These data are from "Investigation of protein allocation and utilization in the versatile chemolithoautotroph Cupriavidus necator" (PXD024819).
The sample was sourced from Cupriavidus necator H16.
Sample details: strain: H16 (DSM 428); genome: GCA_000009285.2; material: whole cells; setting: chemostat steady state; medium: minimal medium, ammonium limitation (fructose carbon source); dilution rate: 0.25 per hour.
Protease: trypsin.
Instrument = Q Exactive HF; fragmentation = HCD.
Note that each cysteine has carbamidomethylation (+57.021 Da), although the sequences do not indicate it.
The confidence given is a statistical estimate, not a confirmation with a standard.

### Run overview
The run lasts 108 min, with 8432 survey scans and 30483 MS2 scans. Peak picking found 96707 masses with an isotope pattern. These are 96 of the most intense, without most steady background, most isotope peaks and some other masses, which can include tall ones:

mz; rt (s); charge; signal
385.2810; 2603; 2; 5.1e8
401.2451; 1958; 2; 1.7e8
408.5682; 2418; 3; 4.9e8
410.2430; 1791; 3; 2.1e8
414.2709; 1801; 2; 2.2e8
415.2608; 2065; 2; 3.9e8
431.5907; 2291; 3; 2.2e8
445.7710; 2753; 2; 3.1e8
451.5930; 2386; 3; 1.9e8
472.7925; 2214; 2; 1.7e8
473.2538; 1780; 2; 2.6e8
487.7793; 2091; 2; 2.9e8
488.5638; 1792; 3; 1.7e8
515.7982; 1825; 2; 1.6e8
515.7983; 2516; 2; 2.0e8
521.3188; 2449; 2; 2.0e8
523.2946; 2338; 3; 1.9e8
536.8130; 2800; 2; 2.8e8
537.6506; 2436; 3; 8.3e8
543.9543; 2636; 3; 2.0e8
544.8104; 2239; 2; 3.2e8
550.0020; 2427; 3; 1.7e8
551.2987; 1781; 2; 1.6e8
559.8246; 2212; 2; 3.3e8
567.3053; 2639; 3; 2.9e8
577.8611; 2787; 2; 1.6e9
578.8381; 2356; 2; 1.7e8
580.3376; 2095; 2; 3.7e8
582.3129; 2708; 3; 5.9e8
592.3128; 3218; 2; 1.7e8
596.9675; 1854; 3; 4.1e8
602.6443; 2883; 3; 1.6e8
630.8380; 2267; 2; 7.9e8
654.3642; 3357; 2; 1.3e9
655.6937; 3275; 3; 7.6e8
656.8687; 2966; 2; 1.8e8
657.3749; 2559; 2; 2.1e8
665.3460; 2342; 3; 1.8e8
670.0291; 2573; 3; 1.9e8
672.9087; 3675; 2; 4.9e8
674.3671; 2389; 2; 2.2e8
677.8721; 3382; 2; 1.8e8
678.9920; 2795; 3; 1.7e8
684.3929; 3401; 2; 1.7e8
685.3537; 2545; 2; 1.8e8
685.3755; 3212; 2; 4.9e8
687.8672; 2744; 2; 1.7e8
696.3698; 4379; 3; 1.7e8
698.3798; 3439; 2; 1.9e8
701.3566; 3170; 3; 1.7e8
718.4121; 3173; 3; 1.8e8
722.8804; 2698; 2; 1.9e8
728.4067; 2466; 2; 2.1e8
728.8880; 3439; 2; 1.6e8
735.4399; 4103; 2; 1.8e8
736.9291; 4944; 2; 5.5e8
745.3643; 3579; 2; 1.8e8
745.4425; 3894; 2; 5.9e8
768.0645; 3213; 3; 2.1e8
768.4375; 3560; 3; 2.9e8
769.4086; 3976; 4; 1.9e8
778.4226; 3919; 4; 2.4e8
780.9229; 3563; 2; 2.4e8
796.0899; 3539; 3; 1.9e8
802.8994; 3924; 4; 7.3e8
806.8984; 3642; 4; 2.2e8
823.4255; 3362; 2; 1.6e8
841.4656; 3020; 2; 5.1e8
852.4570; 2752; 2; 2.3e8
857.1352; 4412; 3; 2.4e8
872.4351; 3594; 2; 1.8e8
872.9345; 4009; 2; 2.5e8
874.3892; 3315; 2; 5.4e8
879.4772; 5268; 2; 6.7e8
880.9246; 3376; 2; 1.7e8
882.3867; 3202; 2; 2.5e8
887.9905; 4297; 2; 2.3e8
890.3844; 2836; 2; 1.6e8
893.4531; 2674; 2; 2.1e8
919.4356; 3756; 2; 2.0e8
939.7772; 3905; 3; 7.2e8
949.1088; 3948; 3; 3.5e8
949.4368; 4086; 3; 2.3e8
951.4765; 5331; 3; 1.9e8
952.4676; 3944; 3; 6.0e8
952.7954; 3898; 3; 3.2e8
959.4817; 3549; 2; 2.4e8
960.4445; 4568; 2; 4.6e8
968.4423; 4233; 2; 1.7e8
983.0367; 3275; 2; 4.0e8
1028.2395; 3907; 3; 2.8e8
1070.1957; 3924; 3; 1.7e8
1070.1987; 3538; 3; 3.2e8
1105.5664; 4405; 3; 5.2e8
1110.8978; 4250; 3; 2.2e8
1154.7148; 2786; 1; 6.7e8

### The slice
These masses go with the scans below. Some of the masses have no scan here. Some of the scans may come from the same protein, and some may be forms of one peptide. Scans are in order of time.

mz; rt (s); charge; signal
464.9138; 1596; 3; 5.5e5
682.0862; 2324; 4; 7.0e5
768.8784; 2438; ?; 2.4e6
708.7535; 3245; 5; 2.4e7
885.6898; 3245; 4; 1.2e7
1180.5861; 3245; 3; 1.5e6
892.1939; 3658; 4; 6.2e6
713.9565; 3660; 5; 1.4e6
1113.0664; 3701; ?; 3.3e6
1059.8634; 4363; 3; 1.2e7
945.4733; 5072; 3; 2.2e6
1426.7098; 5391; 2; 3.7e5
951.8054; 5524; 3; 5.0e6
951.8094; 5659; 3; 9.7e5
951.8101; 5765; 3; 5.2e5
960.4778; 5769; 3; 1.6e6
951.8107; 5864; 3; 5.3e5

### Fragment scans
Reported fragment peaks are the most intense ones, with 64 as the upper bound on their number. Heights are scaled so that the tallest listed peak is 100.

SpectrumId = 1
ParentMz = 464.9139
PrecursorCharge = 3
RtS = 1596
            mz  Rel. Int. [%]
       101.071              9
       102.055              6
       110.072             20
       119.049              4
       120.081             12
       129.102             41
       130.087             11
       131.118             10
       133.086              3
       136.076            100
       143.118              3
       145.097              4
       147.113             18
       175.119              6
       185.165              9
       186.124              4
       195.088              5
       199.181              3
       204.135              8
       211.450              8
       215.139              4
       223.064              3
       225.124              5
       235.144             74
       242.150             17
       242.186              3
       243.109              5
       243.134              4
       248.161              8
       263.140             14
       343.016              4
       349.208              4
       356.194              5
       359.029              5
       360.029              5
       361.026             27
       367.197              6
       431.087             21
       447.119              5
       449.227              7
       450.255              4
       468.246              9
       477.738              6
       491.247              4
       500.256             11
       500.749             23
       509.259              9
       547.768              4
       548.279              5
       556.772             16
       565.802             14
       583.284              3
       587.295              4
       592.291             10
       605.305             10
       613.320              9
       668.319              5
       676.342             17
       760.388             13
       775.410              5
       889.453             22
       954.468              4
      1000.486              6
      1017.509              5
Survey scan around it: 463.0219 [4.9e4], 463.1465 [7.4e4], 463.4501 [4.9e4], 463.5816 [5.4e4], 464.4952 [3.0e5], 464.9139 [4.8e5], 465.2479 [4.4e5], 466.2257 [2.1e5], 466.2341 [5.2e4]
Possible peptides:
1. YVIQNVAHTYGK: 0.99
From: Glutamine synthetase (glnA1, Q0K990)
Assigned peaks:
m/z 136.076: Imm-Y
m/z 235.144: a2
m/z 129.102: y1-H2O
m/z 500.749: y9-NH3²⁺
m/z 889.453: y8
m/z 110.072: Imm-H
m/z 147.113: y1
m/z 242.150: internal IQ
m/z 676.342: y6
m/z 263.140: b2
m/z 565.802: y10²⁺
m/z 130.087: y1-NH3
m/z 500.256: y9-H2O²⁺
m/z 605.305: y5
m/z 468.246: y4
m/z 509.259: y9²⁺
m/z 101.071: Imm-Q
m/z 204.135: y2
m/z 1000.486: y9-NH3
m/z 367.197: y3
m/z 356.194: internal IQN
m/z 775.410: y7
m/z 243.109: internal QN
m/z 1017.509: y9
m/z 186.124: y2-H2O
m/z 587.295: y5-H2O

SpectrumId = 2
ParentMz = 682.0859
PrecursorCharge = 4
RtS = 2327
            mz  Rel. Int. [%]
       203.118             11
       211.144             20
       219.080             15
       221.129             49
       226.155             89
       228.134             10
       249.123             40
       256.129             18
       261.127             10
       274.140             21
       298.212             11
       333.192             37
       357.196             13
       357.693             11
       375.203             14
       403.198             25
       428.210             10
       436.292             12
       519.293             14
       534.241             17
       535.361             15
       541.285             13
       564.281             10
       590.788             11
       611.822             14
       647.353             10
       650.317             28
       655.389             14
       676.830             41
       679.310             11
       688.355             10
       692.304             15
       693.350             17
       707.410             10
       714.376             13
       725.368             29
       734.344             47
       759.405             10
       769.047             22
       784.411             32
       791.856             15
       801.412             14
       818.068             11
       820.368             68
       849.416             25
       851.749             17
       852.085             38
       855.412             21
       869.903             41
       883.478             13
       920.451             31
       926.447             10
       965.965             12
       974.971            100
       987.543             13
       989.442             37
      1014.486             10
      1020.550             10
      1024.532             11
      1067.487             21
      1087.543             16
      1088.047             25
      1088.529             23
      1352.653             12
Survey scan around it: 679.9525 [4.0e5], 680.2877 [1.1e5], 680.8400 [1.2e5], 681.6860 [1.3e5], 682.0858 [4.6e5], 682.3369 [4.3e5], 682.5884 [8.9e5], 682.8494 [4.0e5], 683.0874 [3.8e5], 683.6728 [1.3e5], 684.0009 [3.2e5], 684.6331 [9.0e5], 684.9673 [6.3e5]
Possible peptides:
1. TATFMPKPIVGDN(deam)GSGMHVHQSVWK: 0.99
From: Glutamine synthetase (glnA1, Q0K990)
Assigned peaks:
m/z 974.971: y18²⁺
m/z 226.155: internal PK
m/z 820.368: y15²⁺
m/z 221.129: internal TF-CO
m/z 734.344: y13²⁺
m/z 869.903: y16²⁺
m/z 676.830: y12²⁺
m/z 249.123: internal TF
m/z 852.085: y23³⁺ M+1
m/z 333.192: y2
m/z 784.411: y6
m/z 725.368: y20³⁺
m/z 650.317: y18³⁺
m/z 1088.047: y20²⁺ M+1
m/z 403.198: b4-H2O
m/z 769.047: y21³⁺
m/z 274.140: b3
m/z 211.144: internal PI
m/z 256.129: b3-H2O
m/z 534.241: b5-H2O
m/z 851.749: y23³⁺
m/z 1087.543: y20²⁺
m/z 535.361: internal PKPIV
m/z 791.856: y14²⁺
m/z 519.293: y4
m/z 883.478: y7
m/z 987.543: b9
m/z 357.196: internal MPK
m/z 1352.653: y12
m/z 965.965: y18-H2O²⁺
m/z 436.292: internal PKPI
m/z 818.068: y22³⁺
m/z 926.447: y17²⁺
m/z 647.353: y5

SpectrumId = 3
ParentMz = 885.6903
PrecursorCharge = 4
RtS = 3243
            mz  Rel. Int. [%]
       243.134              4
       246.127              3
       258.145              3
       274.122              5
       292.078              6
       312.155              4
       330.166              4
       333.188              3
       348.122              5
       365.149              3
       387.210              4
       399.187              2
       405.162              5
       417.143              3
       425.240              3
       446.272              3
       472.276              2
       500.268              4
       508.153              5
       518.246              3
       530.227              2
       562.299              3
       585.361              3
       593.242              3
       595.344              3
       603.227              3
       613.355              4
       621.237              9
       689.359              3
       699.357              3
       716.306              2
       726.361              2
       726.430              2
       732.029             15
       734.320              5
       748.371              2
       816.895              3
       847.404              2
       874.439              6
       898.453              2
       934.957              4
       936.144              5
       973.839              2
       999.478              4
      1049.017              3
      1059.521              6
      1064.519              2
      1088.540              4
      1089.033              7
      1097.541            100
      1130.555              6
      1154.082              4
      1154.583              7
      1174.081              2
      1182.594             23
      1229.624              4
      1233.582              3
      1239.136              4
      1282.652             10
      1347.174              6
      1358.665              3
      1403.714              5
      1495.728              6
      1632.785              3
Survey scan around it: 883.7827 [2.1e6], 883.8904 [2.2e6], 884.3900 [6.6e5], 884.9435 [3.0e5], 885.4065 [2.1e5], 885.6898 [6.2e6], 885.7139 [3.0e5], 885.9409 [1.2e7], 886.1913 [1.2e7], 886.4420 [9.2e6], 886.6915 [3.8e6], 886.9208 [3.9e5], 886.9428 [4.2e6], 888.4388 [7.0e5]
Possible peptides:
1. SEMCLILESLGIPVEVHHHEVAGQGQNEIGTR: 0.99
From: Glutamine synthetase (glnA1, Q0K990)
Assigned peaks:
m/z 1097.541: y20²⁺
m/z 1182.594: y22²⁺
m/z 732.029: y20³⁺
m/z 1282.652: y24²⁺
m/z 621.237: b5
m/z 1089.033: y20-NH3²⁺
m/z 1154.583: y21²⁺ M+1
m/z 1495.728: y14
m/z 1059.521: y10
m/z 292.078: internal MC
m/z 1130.555: y11
m/z 874.439: y8
m/z 1347.174: y25²⁺
m/z 508.153: b4
m/z 405.162: internal MCL
m/z 734.320: b6
m/z 348.122: b3
m/z 936.144: y26³⁺
m/z 274.122: internal CL
m/z 1403.714: y26²⁺
m/z 999.478: y18²⁺
m/z 1154.082: y21²⁺
m/z 312.155: internal LES-H2O
m/z 1239.136: y23²⁺
m/z 1088.540: y20-H2O²⁺
m/z 243.134: internal LE
m/z 330.166: internal LES
m/z 1229.624: y12
m/z 934.957: y17²⁺
m/z 603.227: b5-H2O
m/z 333.188: y3
m/z 258.145: internal SLG
m/z 446.272: y4
m/z 1632.785: y15
m/z 425.240: internal PVEV
m/z 699.357: internal PVEVHH
m/z 1233.582: b11
m/z 246.127: internal CL-CO
m/z 1358.665: y13
m/z 562.299: internal PVEVH
m/z 816.895: y15²⁺
m/z 593.242: a5
m/z 518.246: internal MCLI
m/z 1049.017: y19²⁺
m/z 689.359: y6
m/z 847.404: b7
m/z 716.306: b6-H2O
m/z 1174.081: y22-NH3²⁺
m/z 748.371: y14²⁺
m/z 898.453: y25³⁺
m/z 973.839: y27³⁺

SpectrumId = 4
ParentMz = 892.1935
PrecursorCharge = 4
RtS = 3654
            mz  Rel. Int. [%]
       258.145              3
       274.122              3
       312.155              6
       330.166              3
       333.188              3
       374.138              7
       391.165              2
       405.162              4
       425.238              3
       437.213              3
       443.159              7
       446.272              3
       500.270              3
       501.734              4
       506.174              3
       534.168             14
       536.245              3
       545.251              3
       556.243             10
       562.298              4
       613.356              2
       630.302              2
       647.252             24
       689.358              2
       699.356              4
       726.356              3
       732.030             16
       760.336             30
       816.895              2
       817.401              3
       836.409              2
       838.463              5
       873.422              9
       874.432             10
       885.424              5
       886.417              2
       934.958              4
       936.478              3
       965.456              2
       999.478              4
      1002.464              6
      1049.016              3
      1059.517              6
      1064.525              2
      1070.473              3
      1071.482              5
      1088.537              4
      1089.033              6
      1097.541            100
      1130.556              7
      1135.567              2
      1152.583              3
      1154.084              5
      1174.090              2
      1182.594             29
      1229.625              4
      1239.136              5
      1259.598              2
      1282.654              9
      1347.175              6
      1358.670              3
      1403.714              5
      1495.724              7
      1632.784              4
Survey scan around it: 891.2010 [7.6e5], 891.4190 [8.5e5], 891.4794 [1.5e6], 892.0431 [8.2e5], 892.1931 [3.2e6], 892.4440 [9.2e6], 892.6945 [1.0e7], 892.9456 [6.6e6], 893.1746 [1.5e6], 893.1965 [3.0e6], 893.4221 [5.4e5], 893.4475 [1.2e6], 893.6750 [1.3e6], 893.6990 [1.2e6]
Relative to scan 3, the neutral mass is about 26.01 Da heavier. Recurring here: that scan's y19²⁺, y20²⁺, y20³⁺, y21²⁺, y22²⁺, y23²⁺, y25²⁺ and y26²⁺. Moved by the same mass: scan 3's b3 to 374.138, b4 to 534.168, b5 to 647.252, b6 to 760.336, b7 to 873.422.
Possible peptides:
1. (+26)-SEMCLILESLGIPVEVHHHEVAGQGQNEIGTR: 0.90
From: Glutamine synthetase (glnA1, Q0K990)
Assigned peaks:
m/z 1097.541: y20²⁺
m/z 760.336: b6
m/z 1182.594: y22²⁺
m/z 647.252: b5
m/z 732.030: y20³⁺
m/z 534.168: b4
m/z 874.432: y8
m/z 873.422: b7
m/z 374.138: b3
m/z 1130.556: y11
m/z 1495.724: y14
m/z 1089.033: y20-NH3²⁺
m/z 1059.517: y10
m/z 312.155: internal LES-H2O
m/z 1002.464: b8
m/z 1347.175: y25²⁺
m/z 1154.084: y21²⁺
m/z 885.424: y16²⁺
m/z 1239.136: y23²⁺
m/z 1071.482: b9-H2O
m/z 1403.714: y26²⁺
m/z 1229.625: y12
m/z 1632.784: y15
m/z 999.478: y18²⁺
m/z 1088.537: y20-H2O²⁺
m/z 934.958: y17²⁺
m/z 405.162: internal MCL
m/z 562.298: internal PVEVH
m/z 699.356: internal PVEVHH
m/z 1049.016: y19²⁺
m/z 1358.670: y13
m/z 258.145: internal SLG
m/z 817.401: y15²⁺ M+1
m/z 330.166: internal LES
m/z 506.174: a4
m/z 274.122: internal CL
m/z 333.188: y3
m/z 446.272: y4
m/z 425.238: internal PVEV
m/z 437.213: internal HEVA
m/z 1259.598: b11
m/z 816.895: y15²⁺
m/z 689.358: y6
m/z 1174.090: y22-NH3²⁺

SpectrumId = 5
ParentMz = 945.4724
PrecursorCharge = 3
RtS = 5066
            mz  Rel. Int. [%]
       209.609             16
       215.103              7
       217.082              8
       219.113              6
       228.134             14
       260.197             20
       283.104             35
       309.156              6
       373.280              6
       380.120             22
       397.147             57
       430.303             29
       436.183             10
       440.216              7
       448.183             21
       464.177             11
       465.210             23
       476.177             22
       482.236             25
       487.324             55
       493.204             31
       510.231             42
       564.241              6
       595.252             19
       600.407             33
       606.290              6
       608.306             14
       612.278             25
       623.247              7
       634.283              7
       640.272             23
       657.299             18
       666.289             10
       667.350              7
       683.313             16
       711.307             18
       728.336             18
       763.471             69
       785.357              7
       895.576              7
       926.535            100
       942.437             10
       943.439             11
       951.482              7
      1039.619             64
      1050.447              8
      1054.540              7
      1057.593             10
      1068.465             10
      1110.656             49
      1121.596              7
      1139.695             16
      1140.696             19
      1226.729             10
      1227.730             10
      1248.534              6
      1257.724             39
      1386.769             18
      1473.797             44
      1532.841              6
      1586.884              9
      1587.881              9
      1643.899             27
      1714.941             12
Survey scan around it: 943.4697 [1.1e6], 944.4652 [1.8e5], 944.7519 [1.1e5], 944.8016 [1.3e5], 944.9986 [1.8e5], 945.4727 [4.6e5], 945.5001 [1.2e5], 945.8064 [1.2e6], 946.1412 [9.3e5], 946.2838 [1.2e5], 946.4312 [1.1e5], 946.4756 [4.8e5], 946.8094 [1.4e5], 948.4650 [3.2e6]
Possible peptides:
1. DGQNLFAGN(-nh3)GYAGLSEFALYYIGGIIK: 0.50
2. DGQN(-nh3)LFAGNGYAGLSEFALYYIGGIIK: 0.20
3. DGQ(-nh3)NLFAGNGYAGLSEFALYYIGGIIK: 0.05
From: Glutamine synthetase (glnA1, Q0K990), if the peptide is right
Assigned peaks (best match):
m/z 926.535: y8
m/z 763.471: y7
m/z 1039.619: y9
m/z 397.147: b4-H2O
m/z 487.324: y5
m/z 1110.656: y10
m/z 1473.797: y13
m/z 510.231: b5-H2O
m/z 1257.724: y11
m/z 283.104: b3-H2O
m/z 600.407: y6
m/z 430.303: y4
m/z 1643.899: y15
m/z 260.197: y2
m/z 657.299: b6-H2O
m/z 728.336: b7-H2O
m/z 1386.769: y12
m/z 228.134: internal NL
m/z 1714.941: y16
m/z 1587.881: y14 M+1
m/z 1586.884: y14
m/z 217.082: internal SE
m/z 785.357: b8-H2O
m/z 440.216: internal LYY
m/z 219.113: internal FA
m/z 373.280: y3
m/z 1248.534: b13

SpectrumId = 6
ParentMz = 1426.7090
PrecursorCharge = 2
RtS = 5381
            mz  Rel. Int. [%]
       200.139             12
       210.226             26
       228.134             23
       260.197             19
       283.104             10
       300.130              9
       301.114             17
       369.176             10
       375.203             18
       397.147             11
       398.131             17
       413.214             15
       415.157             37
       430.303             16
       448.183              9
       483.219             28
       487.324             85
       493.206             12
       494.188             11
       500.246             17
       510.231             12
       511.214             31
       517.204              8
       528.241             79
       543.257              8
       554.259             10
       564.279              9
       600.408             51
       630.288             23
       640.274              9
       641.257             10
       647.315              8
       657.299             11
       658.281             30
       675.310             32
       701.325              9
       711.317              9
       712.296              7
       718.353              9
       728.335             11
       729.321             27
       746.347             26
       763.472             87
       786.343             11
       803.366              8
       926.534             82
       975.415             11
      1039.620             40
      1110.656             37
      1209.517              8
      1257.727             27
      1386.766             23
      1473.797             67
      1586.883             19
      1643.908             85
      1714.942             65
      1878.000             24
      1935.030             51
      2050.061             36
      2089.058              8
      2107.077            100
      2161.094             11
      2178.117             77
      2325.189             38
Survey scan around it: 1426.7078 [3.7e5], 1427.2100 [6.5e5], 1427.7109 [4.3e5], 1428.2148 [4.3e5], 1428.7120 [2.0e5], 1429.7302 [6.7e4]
Possible peptides:
1. DGQNLFAGN(deam)GYAGLSEFALYYIGGIIK: 0.98
From: Glutamine synthetase (glnA1, Q0K990)
Assigned peaks:
m/z 2107.077: y20
m/z 763.472: y7
m/z 1643.908: y15
m/z 487.324: y5
m/z 926.534: y8
m/z 528.241: b5
m/z 2178.117: y21
m/z 1473.797: y13
m/z 1714.942: y16
m/z 600.408: y6
m/z 1935.030: y18
m/z 1039.620: y9
m/z 2325.189: y22
m/z 1110.656: y10
m/z 415.157: b4
m/z 2050.061: y19
m/z 675.310: b6
m/z 511.214: b5-NH3
m/z 658.281: b6-NH3
m/z 729.321: b7-NH3
m/z 1257.727: y11
m/z 746.347: b7
m/z 1878.000: y17
m/z 228.134: internal NL
m/z 1386.766: y12
m/z 1586.883: y14
m/z 260.197: y2
m/z 375.203: internal NLF
m/z 301.114: b3
m/z 398.131: b4-NH3
m/z 500.246: a5
m/z 430.303: y4
m/z 413.214: internal GQNL
m/z 200.139: internal NL-CO
m/z 510.231: b5-H2O
m/z 728.335: b7-H2O
m/z 397.147: b4-H2O
m/z 786.343: b8-NH3
m/z 2161.094: y21-NH3
m/z 657.299: b6-H2O
m/z 975.415: b10
m/z 283.104: b3-H2O
m/z 718.353: a7
m/z 300.130: internal GQN
m/z 803.366: b8
m/z 647.315: a6
m/z 2089.058: y20-H2O
m/z 1209.517: b12

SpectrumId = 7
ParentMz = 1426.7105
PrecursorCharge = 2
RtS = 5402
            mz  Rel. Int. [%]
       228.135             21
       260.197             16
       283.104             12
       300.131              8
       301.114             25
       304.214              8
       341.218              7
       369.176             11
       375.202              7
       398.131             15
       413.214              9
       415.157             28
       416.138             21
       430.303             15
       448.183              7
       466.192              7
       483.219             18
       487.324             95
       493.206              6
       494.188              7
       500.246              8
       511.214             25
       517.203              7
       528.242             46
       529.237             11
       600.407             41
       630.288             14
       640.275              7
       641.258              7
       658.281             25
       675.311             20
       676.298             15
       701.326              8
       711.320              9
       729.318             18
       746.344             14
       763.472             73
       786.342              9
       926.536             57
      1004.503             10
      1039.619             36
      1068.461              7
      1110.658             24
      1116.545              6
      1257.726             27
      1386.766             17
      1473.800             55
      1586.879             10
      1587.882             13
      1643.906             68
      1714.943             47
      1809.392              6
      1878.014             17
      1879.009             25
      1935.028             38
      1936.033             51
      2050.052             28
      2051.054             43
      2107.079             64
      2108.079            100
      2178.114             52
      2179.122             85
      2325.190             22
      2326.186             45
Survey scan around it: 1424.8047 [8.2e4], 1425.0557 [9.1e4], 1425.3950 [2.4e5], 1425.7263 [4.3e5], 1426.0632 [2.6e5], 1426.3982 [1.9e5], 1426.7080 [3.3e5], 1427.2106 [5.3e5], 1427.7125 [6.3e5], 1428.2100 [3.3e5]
Same precursor as scan 6 and at about the same time. Shared peaks include scan 6's y15, y16, y17, y18, y19, y20, y21 and y22.
Possible peptides:
1. DGQNLFAGN(deam)GYAGLSEFALYYIGGIIK: 0.95
From: Glutamine synthetase (glnA1, Q0K990)
Assigned peaks:
m/z 2108.079: y20 M+1
m/z 487.324: y5
m/z 2179.122: y21 M+1
m/z 763.472: y7
m/z 1643.906: y15
m/z 2107.079: y20
m/z 926.536: y8
m/z 1473.800: y13
m/z 2178.114: y21
m/z 1936.033: y18 M+1
m/z 1714.943: y16
m/z 528.242: b5
m/z 2326.186: y22 M+1
m/z 2051.054: y19 M+1
m/z 600.407: y6
m/z 1935.028: y18
m/z 1039.619: y9
m/z 2050.052: y19
m/z 415.157: b4
m/z 1257.726: y11
m/z 511.214: b5-NH3
m/z 1879.009: y17 M+1
m/z 658.281: b6-NH3
m/z 301.114: b3
m/z 1110.658: y10
m/z 2325.190: y22
m/z 228.135: internal NL
m/z 675.311: b6
m/z 729.318: b7-NH3
m/z 1386.766: y12
m/z 1878.014: y17
m/z 260.197: y2
m/z 398.131: b4-NH3
m/z 430.303: y4
m/z 746.344: b7
m/z 1587.882: y14 M+1
m/z 283.104: b3-H2O
m/z 1586.879: y14
m/z 786.342: b8-NH3
m/z 413.214: internal GQNL
m/z 300.131: internal GQN
m/z 500.246: a5
m/z 375.202: internal NLF
m/z 341.218: internal IGGI

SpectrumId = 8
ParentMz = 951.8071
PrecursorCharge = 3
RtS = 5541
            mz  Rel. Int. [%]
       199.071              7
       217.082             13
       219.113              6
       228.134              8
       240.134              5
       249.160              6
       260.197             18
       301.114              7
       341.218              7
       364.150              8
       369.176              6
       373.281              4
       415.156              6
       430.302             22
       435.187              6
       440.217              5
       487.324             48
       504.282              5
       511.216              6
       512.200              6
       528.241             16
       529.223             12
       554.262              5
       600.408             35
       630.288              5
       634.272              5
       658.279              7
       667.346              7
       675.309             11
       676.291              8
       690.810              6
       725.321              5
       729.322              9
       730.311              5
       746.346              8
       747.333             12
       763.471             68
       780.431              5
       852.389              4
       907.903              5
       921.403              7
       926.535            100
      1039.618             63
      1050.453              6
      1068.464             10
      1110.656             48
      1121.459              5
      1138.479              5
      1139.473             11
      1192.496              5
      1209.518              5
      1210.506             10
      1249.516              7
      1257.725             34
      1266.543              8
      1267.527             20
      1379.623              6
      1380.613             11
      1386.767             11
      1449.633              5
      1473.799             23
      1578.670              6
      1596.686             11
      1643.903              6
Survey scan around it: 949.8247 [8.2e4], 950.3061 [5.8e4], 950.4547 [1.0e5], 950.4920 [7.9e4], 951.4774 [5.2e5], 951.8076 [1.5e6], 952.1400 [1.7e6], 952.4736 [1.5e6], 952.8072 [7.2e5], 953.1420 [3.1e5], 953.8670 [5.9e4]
Against scan 7, the neutral mass is about 0.99 Da heavier. Shared peaks include that scan's y7, y8, y9, y10, y11, y12, y13 and y15. Shifted by that mass: scan 7's b5 to 529.223, b6 to 676.291, b7 to 747.333.
Possible peptides:
1. DGQN(deam)LFAGN(deam)GYAGLSEFALYYIGGIIK: 0.50
From: Glutamine synthetase (glnA1, Q0K990), if the peptide is right
Assigned peaks:
m/z 926.535: y8
m/z 763.471: y7
m/z 1039.618: y9
m/z 487.324: y5
m/z 1110.656: y10
m/z 600.408: y6
m/z 1257.725: y11
m/z 1473.799: y13
m/z 430.302: y4
m/z 1267.527: b13
m/z 260.197: y2
m/z 217.082: internal SE
m/z 529.223: b5
m/z 747.333: b7
m/z 1139.473: b11
m/z 1386.767: y12
m/z 1596.686: b16
m/z 1380.613: b14
m/z 1210.506: b12
m/z 729.322: b7-H2O
m/z 364.150: internal SEF
m/z 676.291: b6
m/z 228.134: internal IGG
m/z 199.071: internal SE-H2O
m/z 301.114: b3
m/z 658.279: b6-H2O
m/z 1249.516: b13-H2O
m/z 341.218: internal IGGI
m/z 219.113: internal FA
m/z 511.216: b5-H2O
m/z 1643.903: y15
m/z 512.200: b5-NH3
m/z 435.187: internal SEFA
m/z 1578.670: b16-H2O
m/z 440.217: internal LYY
m/z 730.311: b7-NH3
m/z 1121.459: b11-H2O
m/z 1192.496: b12-H2O
m/z 1449.633: b15-H2O
m/z 373.281: y3

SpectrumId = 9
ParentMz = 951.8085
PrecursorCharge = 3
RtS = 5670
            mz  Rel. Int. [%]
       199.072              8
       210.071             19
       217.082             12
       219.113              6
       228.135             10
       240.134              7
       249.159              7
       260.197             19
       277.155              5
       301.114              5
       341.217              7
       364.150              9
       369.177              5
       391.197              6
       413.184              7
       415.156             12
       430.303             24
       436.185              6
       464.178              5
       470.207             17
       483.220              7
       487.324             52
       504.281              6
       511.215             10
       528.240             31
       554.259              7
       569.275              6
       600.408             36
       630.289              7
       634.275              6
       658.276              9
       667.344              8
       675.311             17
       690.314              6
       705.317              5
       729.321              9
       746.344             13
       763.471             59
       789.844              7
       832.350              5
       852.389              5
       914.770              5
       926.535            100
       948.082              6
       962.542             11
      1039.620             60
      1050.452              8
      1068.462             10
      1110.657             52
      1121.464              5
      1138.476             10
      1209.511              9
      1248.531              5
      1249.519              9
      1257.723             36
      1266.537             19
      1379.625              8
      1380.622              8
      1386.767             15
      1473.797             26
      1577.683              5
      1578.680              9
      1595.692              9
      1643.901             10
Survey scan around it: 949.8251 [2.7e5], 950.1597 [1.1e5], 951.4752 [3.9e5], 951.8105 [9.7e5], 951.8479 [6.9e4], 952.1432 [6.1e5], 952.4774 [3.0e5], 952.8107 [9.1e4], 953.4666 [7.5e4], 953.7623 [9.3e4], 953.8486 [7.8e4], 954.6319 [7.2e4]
Possible peptides:
1. DGQNLFAGN(deam)GYAGLSEFALYYIGGIIK as its M+1 isotope: 0.90
From: Glutamine synthetase (glnA1, Q0K990)
Assigned peaks:
m/z 926.535: y8
m/z 1039.620: y9
m/z 763.471: y7
m/z 487.324: y5
m/z 1110.657: y10
m/z 600.408: y6
m/z 1257.723: y11
m/z 528.240: b5
m/z 1473.797: y13
m/z 430.303: y4
m/z 1266.537: b13
m/z 260.197: y2
m/z 675.311: b6
m/z 1386.767: y12
m/z 746.344: b7
m/z 217.082: internal SE
m/z 415.156: b4
m/z 1643.901: y15
m/z 228.135: internal NL
m/z 511.215: b5-NH3
m/z 1138.476: b11
m/z 1595.692: b16
m/z 658.276: b6-NH3
m/z 364.150: internal SEF
m/z 1209.511: b12
m/z 1578.680: b16-NH3
m/z 729.321: b7-NH3
m/z 1249.519: b13-NH3
m/z 199.072: internal SE-H2O
m/z 1380.622: b14 M+1
m/z 1379.625: b14
m/z 249.159: internal LY-CO
m/z 341.217: internal IGGI
m/z 391.197: internal YIGG
m/z 219.113: internal FA
m/z 1248.531: b13-H2O
m/z 301.114: b3
m/z 1577.683: b16-H2O
m/z 277.155: internal LY

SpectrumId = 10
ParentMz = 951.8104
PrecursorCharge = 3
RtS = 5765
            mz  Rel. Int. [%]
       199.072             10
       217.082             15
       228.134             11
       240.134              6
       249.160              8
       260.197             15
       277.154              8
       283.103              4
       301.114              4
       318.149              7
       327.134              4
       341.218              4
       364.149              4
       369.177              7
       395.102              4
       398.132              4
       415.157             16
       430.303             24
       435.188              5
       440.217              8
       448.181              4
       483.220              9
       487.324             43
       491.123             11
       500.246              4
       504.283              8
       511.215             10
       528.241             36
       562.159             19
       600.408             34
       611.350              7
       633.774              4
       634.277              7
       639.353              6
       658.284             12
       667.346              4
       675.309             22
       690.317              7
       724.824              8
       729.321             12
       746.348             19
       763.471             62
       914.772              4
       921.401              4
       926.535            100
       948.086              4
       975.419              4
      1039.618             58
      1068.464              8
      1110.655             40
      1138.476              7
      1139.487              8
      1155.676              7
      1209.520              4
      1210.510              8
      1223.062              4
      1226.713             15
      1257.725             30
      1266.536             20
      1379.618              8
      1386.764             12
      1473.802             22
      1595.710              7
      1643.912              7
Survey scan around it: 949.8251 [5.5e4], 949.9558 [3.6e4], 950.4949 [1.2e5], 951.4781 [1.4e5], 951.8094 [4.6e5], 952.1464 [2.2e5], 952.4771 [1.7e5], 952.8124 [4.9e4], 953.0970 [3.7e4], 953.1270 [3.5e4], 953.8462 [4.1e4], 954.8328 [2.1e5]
Possible peptides:
1. DGQNLFAGN(deam)GYAGLSEFALYYIGGIIK as its M+1 isotope: 0.90
From: Glutamine synthetase (glnA1, Q0K990)
Assigned peaks:
m/z 926.535: y8
m/z 763.471: y7
m/z 1039.618: y9
m/z 487.324: y5
m/z 1110.655: y10
m/z 528.241: b5
m/z 600.408: y6
m/z 1257.725: y11
m/z 430.303: y4
m/z 1473.802: y13
m/z 675.309: b6
m/z 1266.536: b13
m/z 746.348: b7
m/z 415.157: b4
m/z 217.082: internal SE
m/z 260.197: y2
m/z 729.321: b7-NH3
m/z 658.284: b6-NH3
m/z 1386.764: y12
m/z 228.134: internal NL
m/z 511.215: b5-NH3
m/z 199.072: internal SE-H2O
m/z 249.160: internal LY-CO
m/z 440.217: internal LYY
m/z 1139.487: b11 M+1
m/z 1379.618: b14
m/z 277.154: internal LY
m/z 1138.476: b11
m/z 1643.912: y15
m/z 1595.710: b16
m/z 435.188: internal SEFA
m/z 341.218: internal IGGI
m/z 301.114: b3
m/z 327.134: internal YY
m/z 1209.520: b12
m/z 975.419: b10
m/z 364.149: internal SEF
m/z 283.103: b3-H2O
m/z 398.132: b4-NH3
m/z 500.246: a5

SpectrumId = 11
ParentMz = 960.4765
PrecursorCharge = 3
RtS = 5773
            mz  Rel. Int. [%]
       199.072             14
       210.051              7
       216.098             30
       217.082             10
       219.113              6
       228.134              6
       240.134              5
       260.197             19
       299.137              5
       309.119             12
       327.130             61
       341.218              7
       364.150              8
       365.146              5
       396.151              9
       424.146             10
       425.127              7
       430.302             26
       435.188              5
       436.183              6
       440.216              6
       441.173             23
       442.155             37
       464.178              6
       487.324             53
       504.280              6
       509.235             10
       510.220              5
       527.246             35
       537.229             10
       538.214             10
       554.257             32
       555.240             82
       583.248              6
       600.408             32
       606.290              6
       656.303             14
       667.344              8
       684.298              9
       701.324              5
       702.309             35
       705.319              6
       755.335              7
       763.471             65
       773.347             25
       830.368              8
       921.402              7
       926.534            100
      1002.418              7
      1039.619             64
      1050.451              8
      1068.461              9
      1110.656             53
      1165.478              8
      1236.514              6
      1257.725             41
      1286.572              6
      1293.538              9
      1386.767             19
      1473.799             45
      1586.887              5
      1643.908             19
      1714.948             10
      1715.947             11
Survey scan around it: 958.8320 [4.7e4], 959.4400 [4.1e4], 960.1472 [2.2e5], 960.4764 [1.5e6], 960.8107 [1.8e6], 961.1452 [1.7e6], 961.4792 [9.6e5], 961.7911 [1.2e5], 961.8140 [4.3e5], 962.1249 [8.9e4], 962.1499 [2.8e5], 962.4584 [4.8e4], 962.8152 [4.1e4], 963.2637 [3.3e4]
Possible peptides: not identified

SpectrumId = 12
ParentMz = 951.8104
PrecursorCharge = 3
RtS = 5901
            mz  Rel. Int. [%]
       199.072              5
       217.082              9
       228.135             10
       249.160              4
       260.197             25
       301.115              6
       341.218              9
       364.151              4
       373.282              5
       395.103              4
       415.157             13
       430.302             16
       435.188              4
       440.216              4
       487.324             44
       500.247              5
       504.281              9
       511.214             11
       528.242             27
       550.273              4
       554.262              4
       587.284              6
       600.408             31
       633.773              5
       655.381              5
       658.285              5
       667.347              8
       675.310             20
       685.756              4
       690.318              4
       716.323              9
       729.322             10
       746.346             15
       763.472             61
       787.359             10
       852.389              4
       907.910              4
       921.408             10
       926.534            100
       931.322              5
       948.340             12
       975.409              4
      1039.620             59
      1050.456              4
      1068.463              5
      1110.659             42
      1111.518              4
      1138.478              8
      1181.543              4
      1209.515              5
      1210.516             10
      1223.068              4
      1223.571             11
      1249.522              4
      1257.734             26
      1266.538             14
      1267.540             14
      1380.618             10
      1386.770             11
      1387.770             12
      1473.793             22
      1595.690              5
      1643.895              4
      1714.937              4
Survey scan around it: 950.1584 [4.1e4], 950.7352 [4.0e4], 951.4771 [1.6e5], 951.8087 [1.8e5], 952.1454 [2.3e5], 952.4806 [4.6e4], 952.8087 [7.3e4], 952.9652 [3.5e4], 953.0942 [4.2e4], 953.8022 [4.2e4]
Possible peptides:
1. DGQNLFAGN(deam)GYAGLSEFALYYIGGIIK as its M+1 isotope: 0.90
From: Glutamine synthetase (glnA1, Q0K990)
Assigned peaks:
m/z 926.534: y8
m/z 763.472: y7
m/z 1039.620: y9
m/z 487.324: y5
m/z 1110.659: y10
m/z 600.408: y6
m/z 528.242: b5
m/z 1257.734: y11
m/z 260.197: y2
m/z 1473.793: y13
m/z 675.310: b6
m/z 430.302: y4
m/z 746.346: b7
m/z 1267.540: b13 M+1
m/z 1266.538: b13
m/z 415.157: b4
m/z 1387.770: y12 M+1
m/z 511.214: b5-NH3
m/z 1386.770: y12
m/z 228.135: internal NL
m/z 1210.516: b12 M+1
m/z 729.322: b7-NH3
m/z 341.218: internal IGGI
m/z 217.082: internal SE
m/z 1138.478: b11
m/z 301.115: b3
m/z 658.285: b6-NH3
m/z 500.247: a5
m/z 199.072: internal SE-H2O
m/z 1209.515: b12
m/z 1595.690: b16
m/z 373.282: y3
m/z 440.216: internal LYY
m/z 364.151: internal SEF
m/z 1643.895: y15
m/z 1249.522: b13-NH3
m/z 1714.937: y16
m/z 975.409: b10
m/z 435.188: internal SEFA

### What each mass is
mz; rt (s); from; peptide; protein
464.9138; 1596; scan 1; YVIQNVAHTYGK; glnA1
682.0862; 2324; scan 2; TATFMPKPIVGDN(deam)GSGMHVHQSVWK; glnA1
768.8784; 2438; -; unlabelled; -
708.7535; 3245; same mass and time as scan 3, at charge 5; SEMCLILESLGIPVEVHHHEVAGQGQNEIGTR; glnA1
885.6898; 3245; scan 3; SEMCLILESLGIPVEVHHHEVAGQGQNEIGTR; glnA1
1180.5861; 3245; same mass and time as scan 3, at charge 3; SEMCLILESLGIPVEVHHHEVAGQGQNEIGTR; glnA1
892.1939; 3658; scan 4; (+26)-SEMCLILESLGIPVEVHHHEVAGQGQNEIGTR; glnA1
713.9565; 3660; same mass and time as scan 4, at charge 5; (+26)-SEMCLILESLGIPVEVHHHEVAGQGQNEIGTR; glnA1
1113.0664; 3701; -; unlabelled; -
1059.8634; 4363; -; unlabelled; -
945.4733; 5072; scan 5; DGQNLFAGN(-nh3)GYAGLSEFALYYIGGIIK (only a guess); glnA1, if the peptide is right
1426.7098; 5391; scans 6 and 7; DGQNLFAGN(deam)GYAGLSEFALYYIGGIIK; glnA1
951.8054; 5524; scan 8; DGQN(deam)LFAGN(deam)GYAGLSEFALYYIGGIIK (uncertain); glnA1, if the peptide is right
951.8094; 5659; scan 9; DGQNLFAGN(deam)GYAGLSEFALYYIGGIIK as its M+1 isotope; glnA1
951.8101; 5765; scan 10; DGQNLFAGN(deam)GYAGLSEFALYYIGGIIK as its M+1 isotope; glnA1
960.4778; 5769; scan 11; unlabelled; -
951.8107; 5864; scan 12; DGQNLFAGN(deam)GYAGLSEFALYYIGGIIK as its M+1 isotope; glnA1

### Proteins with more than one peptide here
- Scans 1, 2, 3, 4, 6, 7, 9, 10 and 12: 4 peptides of Glutamine synthetase (glnA1, Q0K990). These scans cover residues 196-227 and 243-306 of its 471 residues. Scans 5 and 8 may belong here too.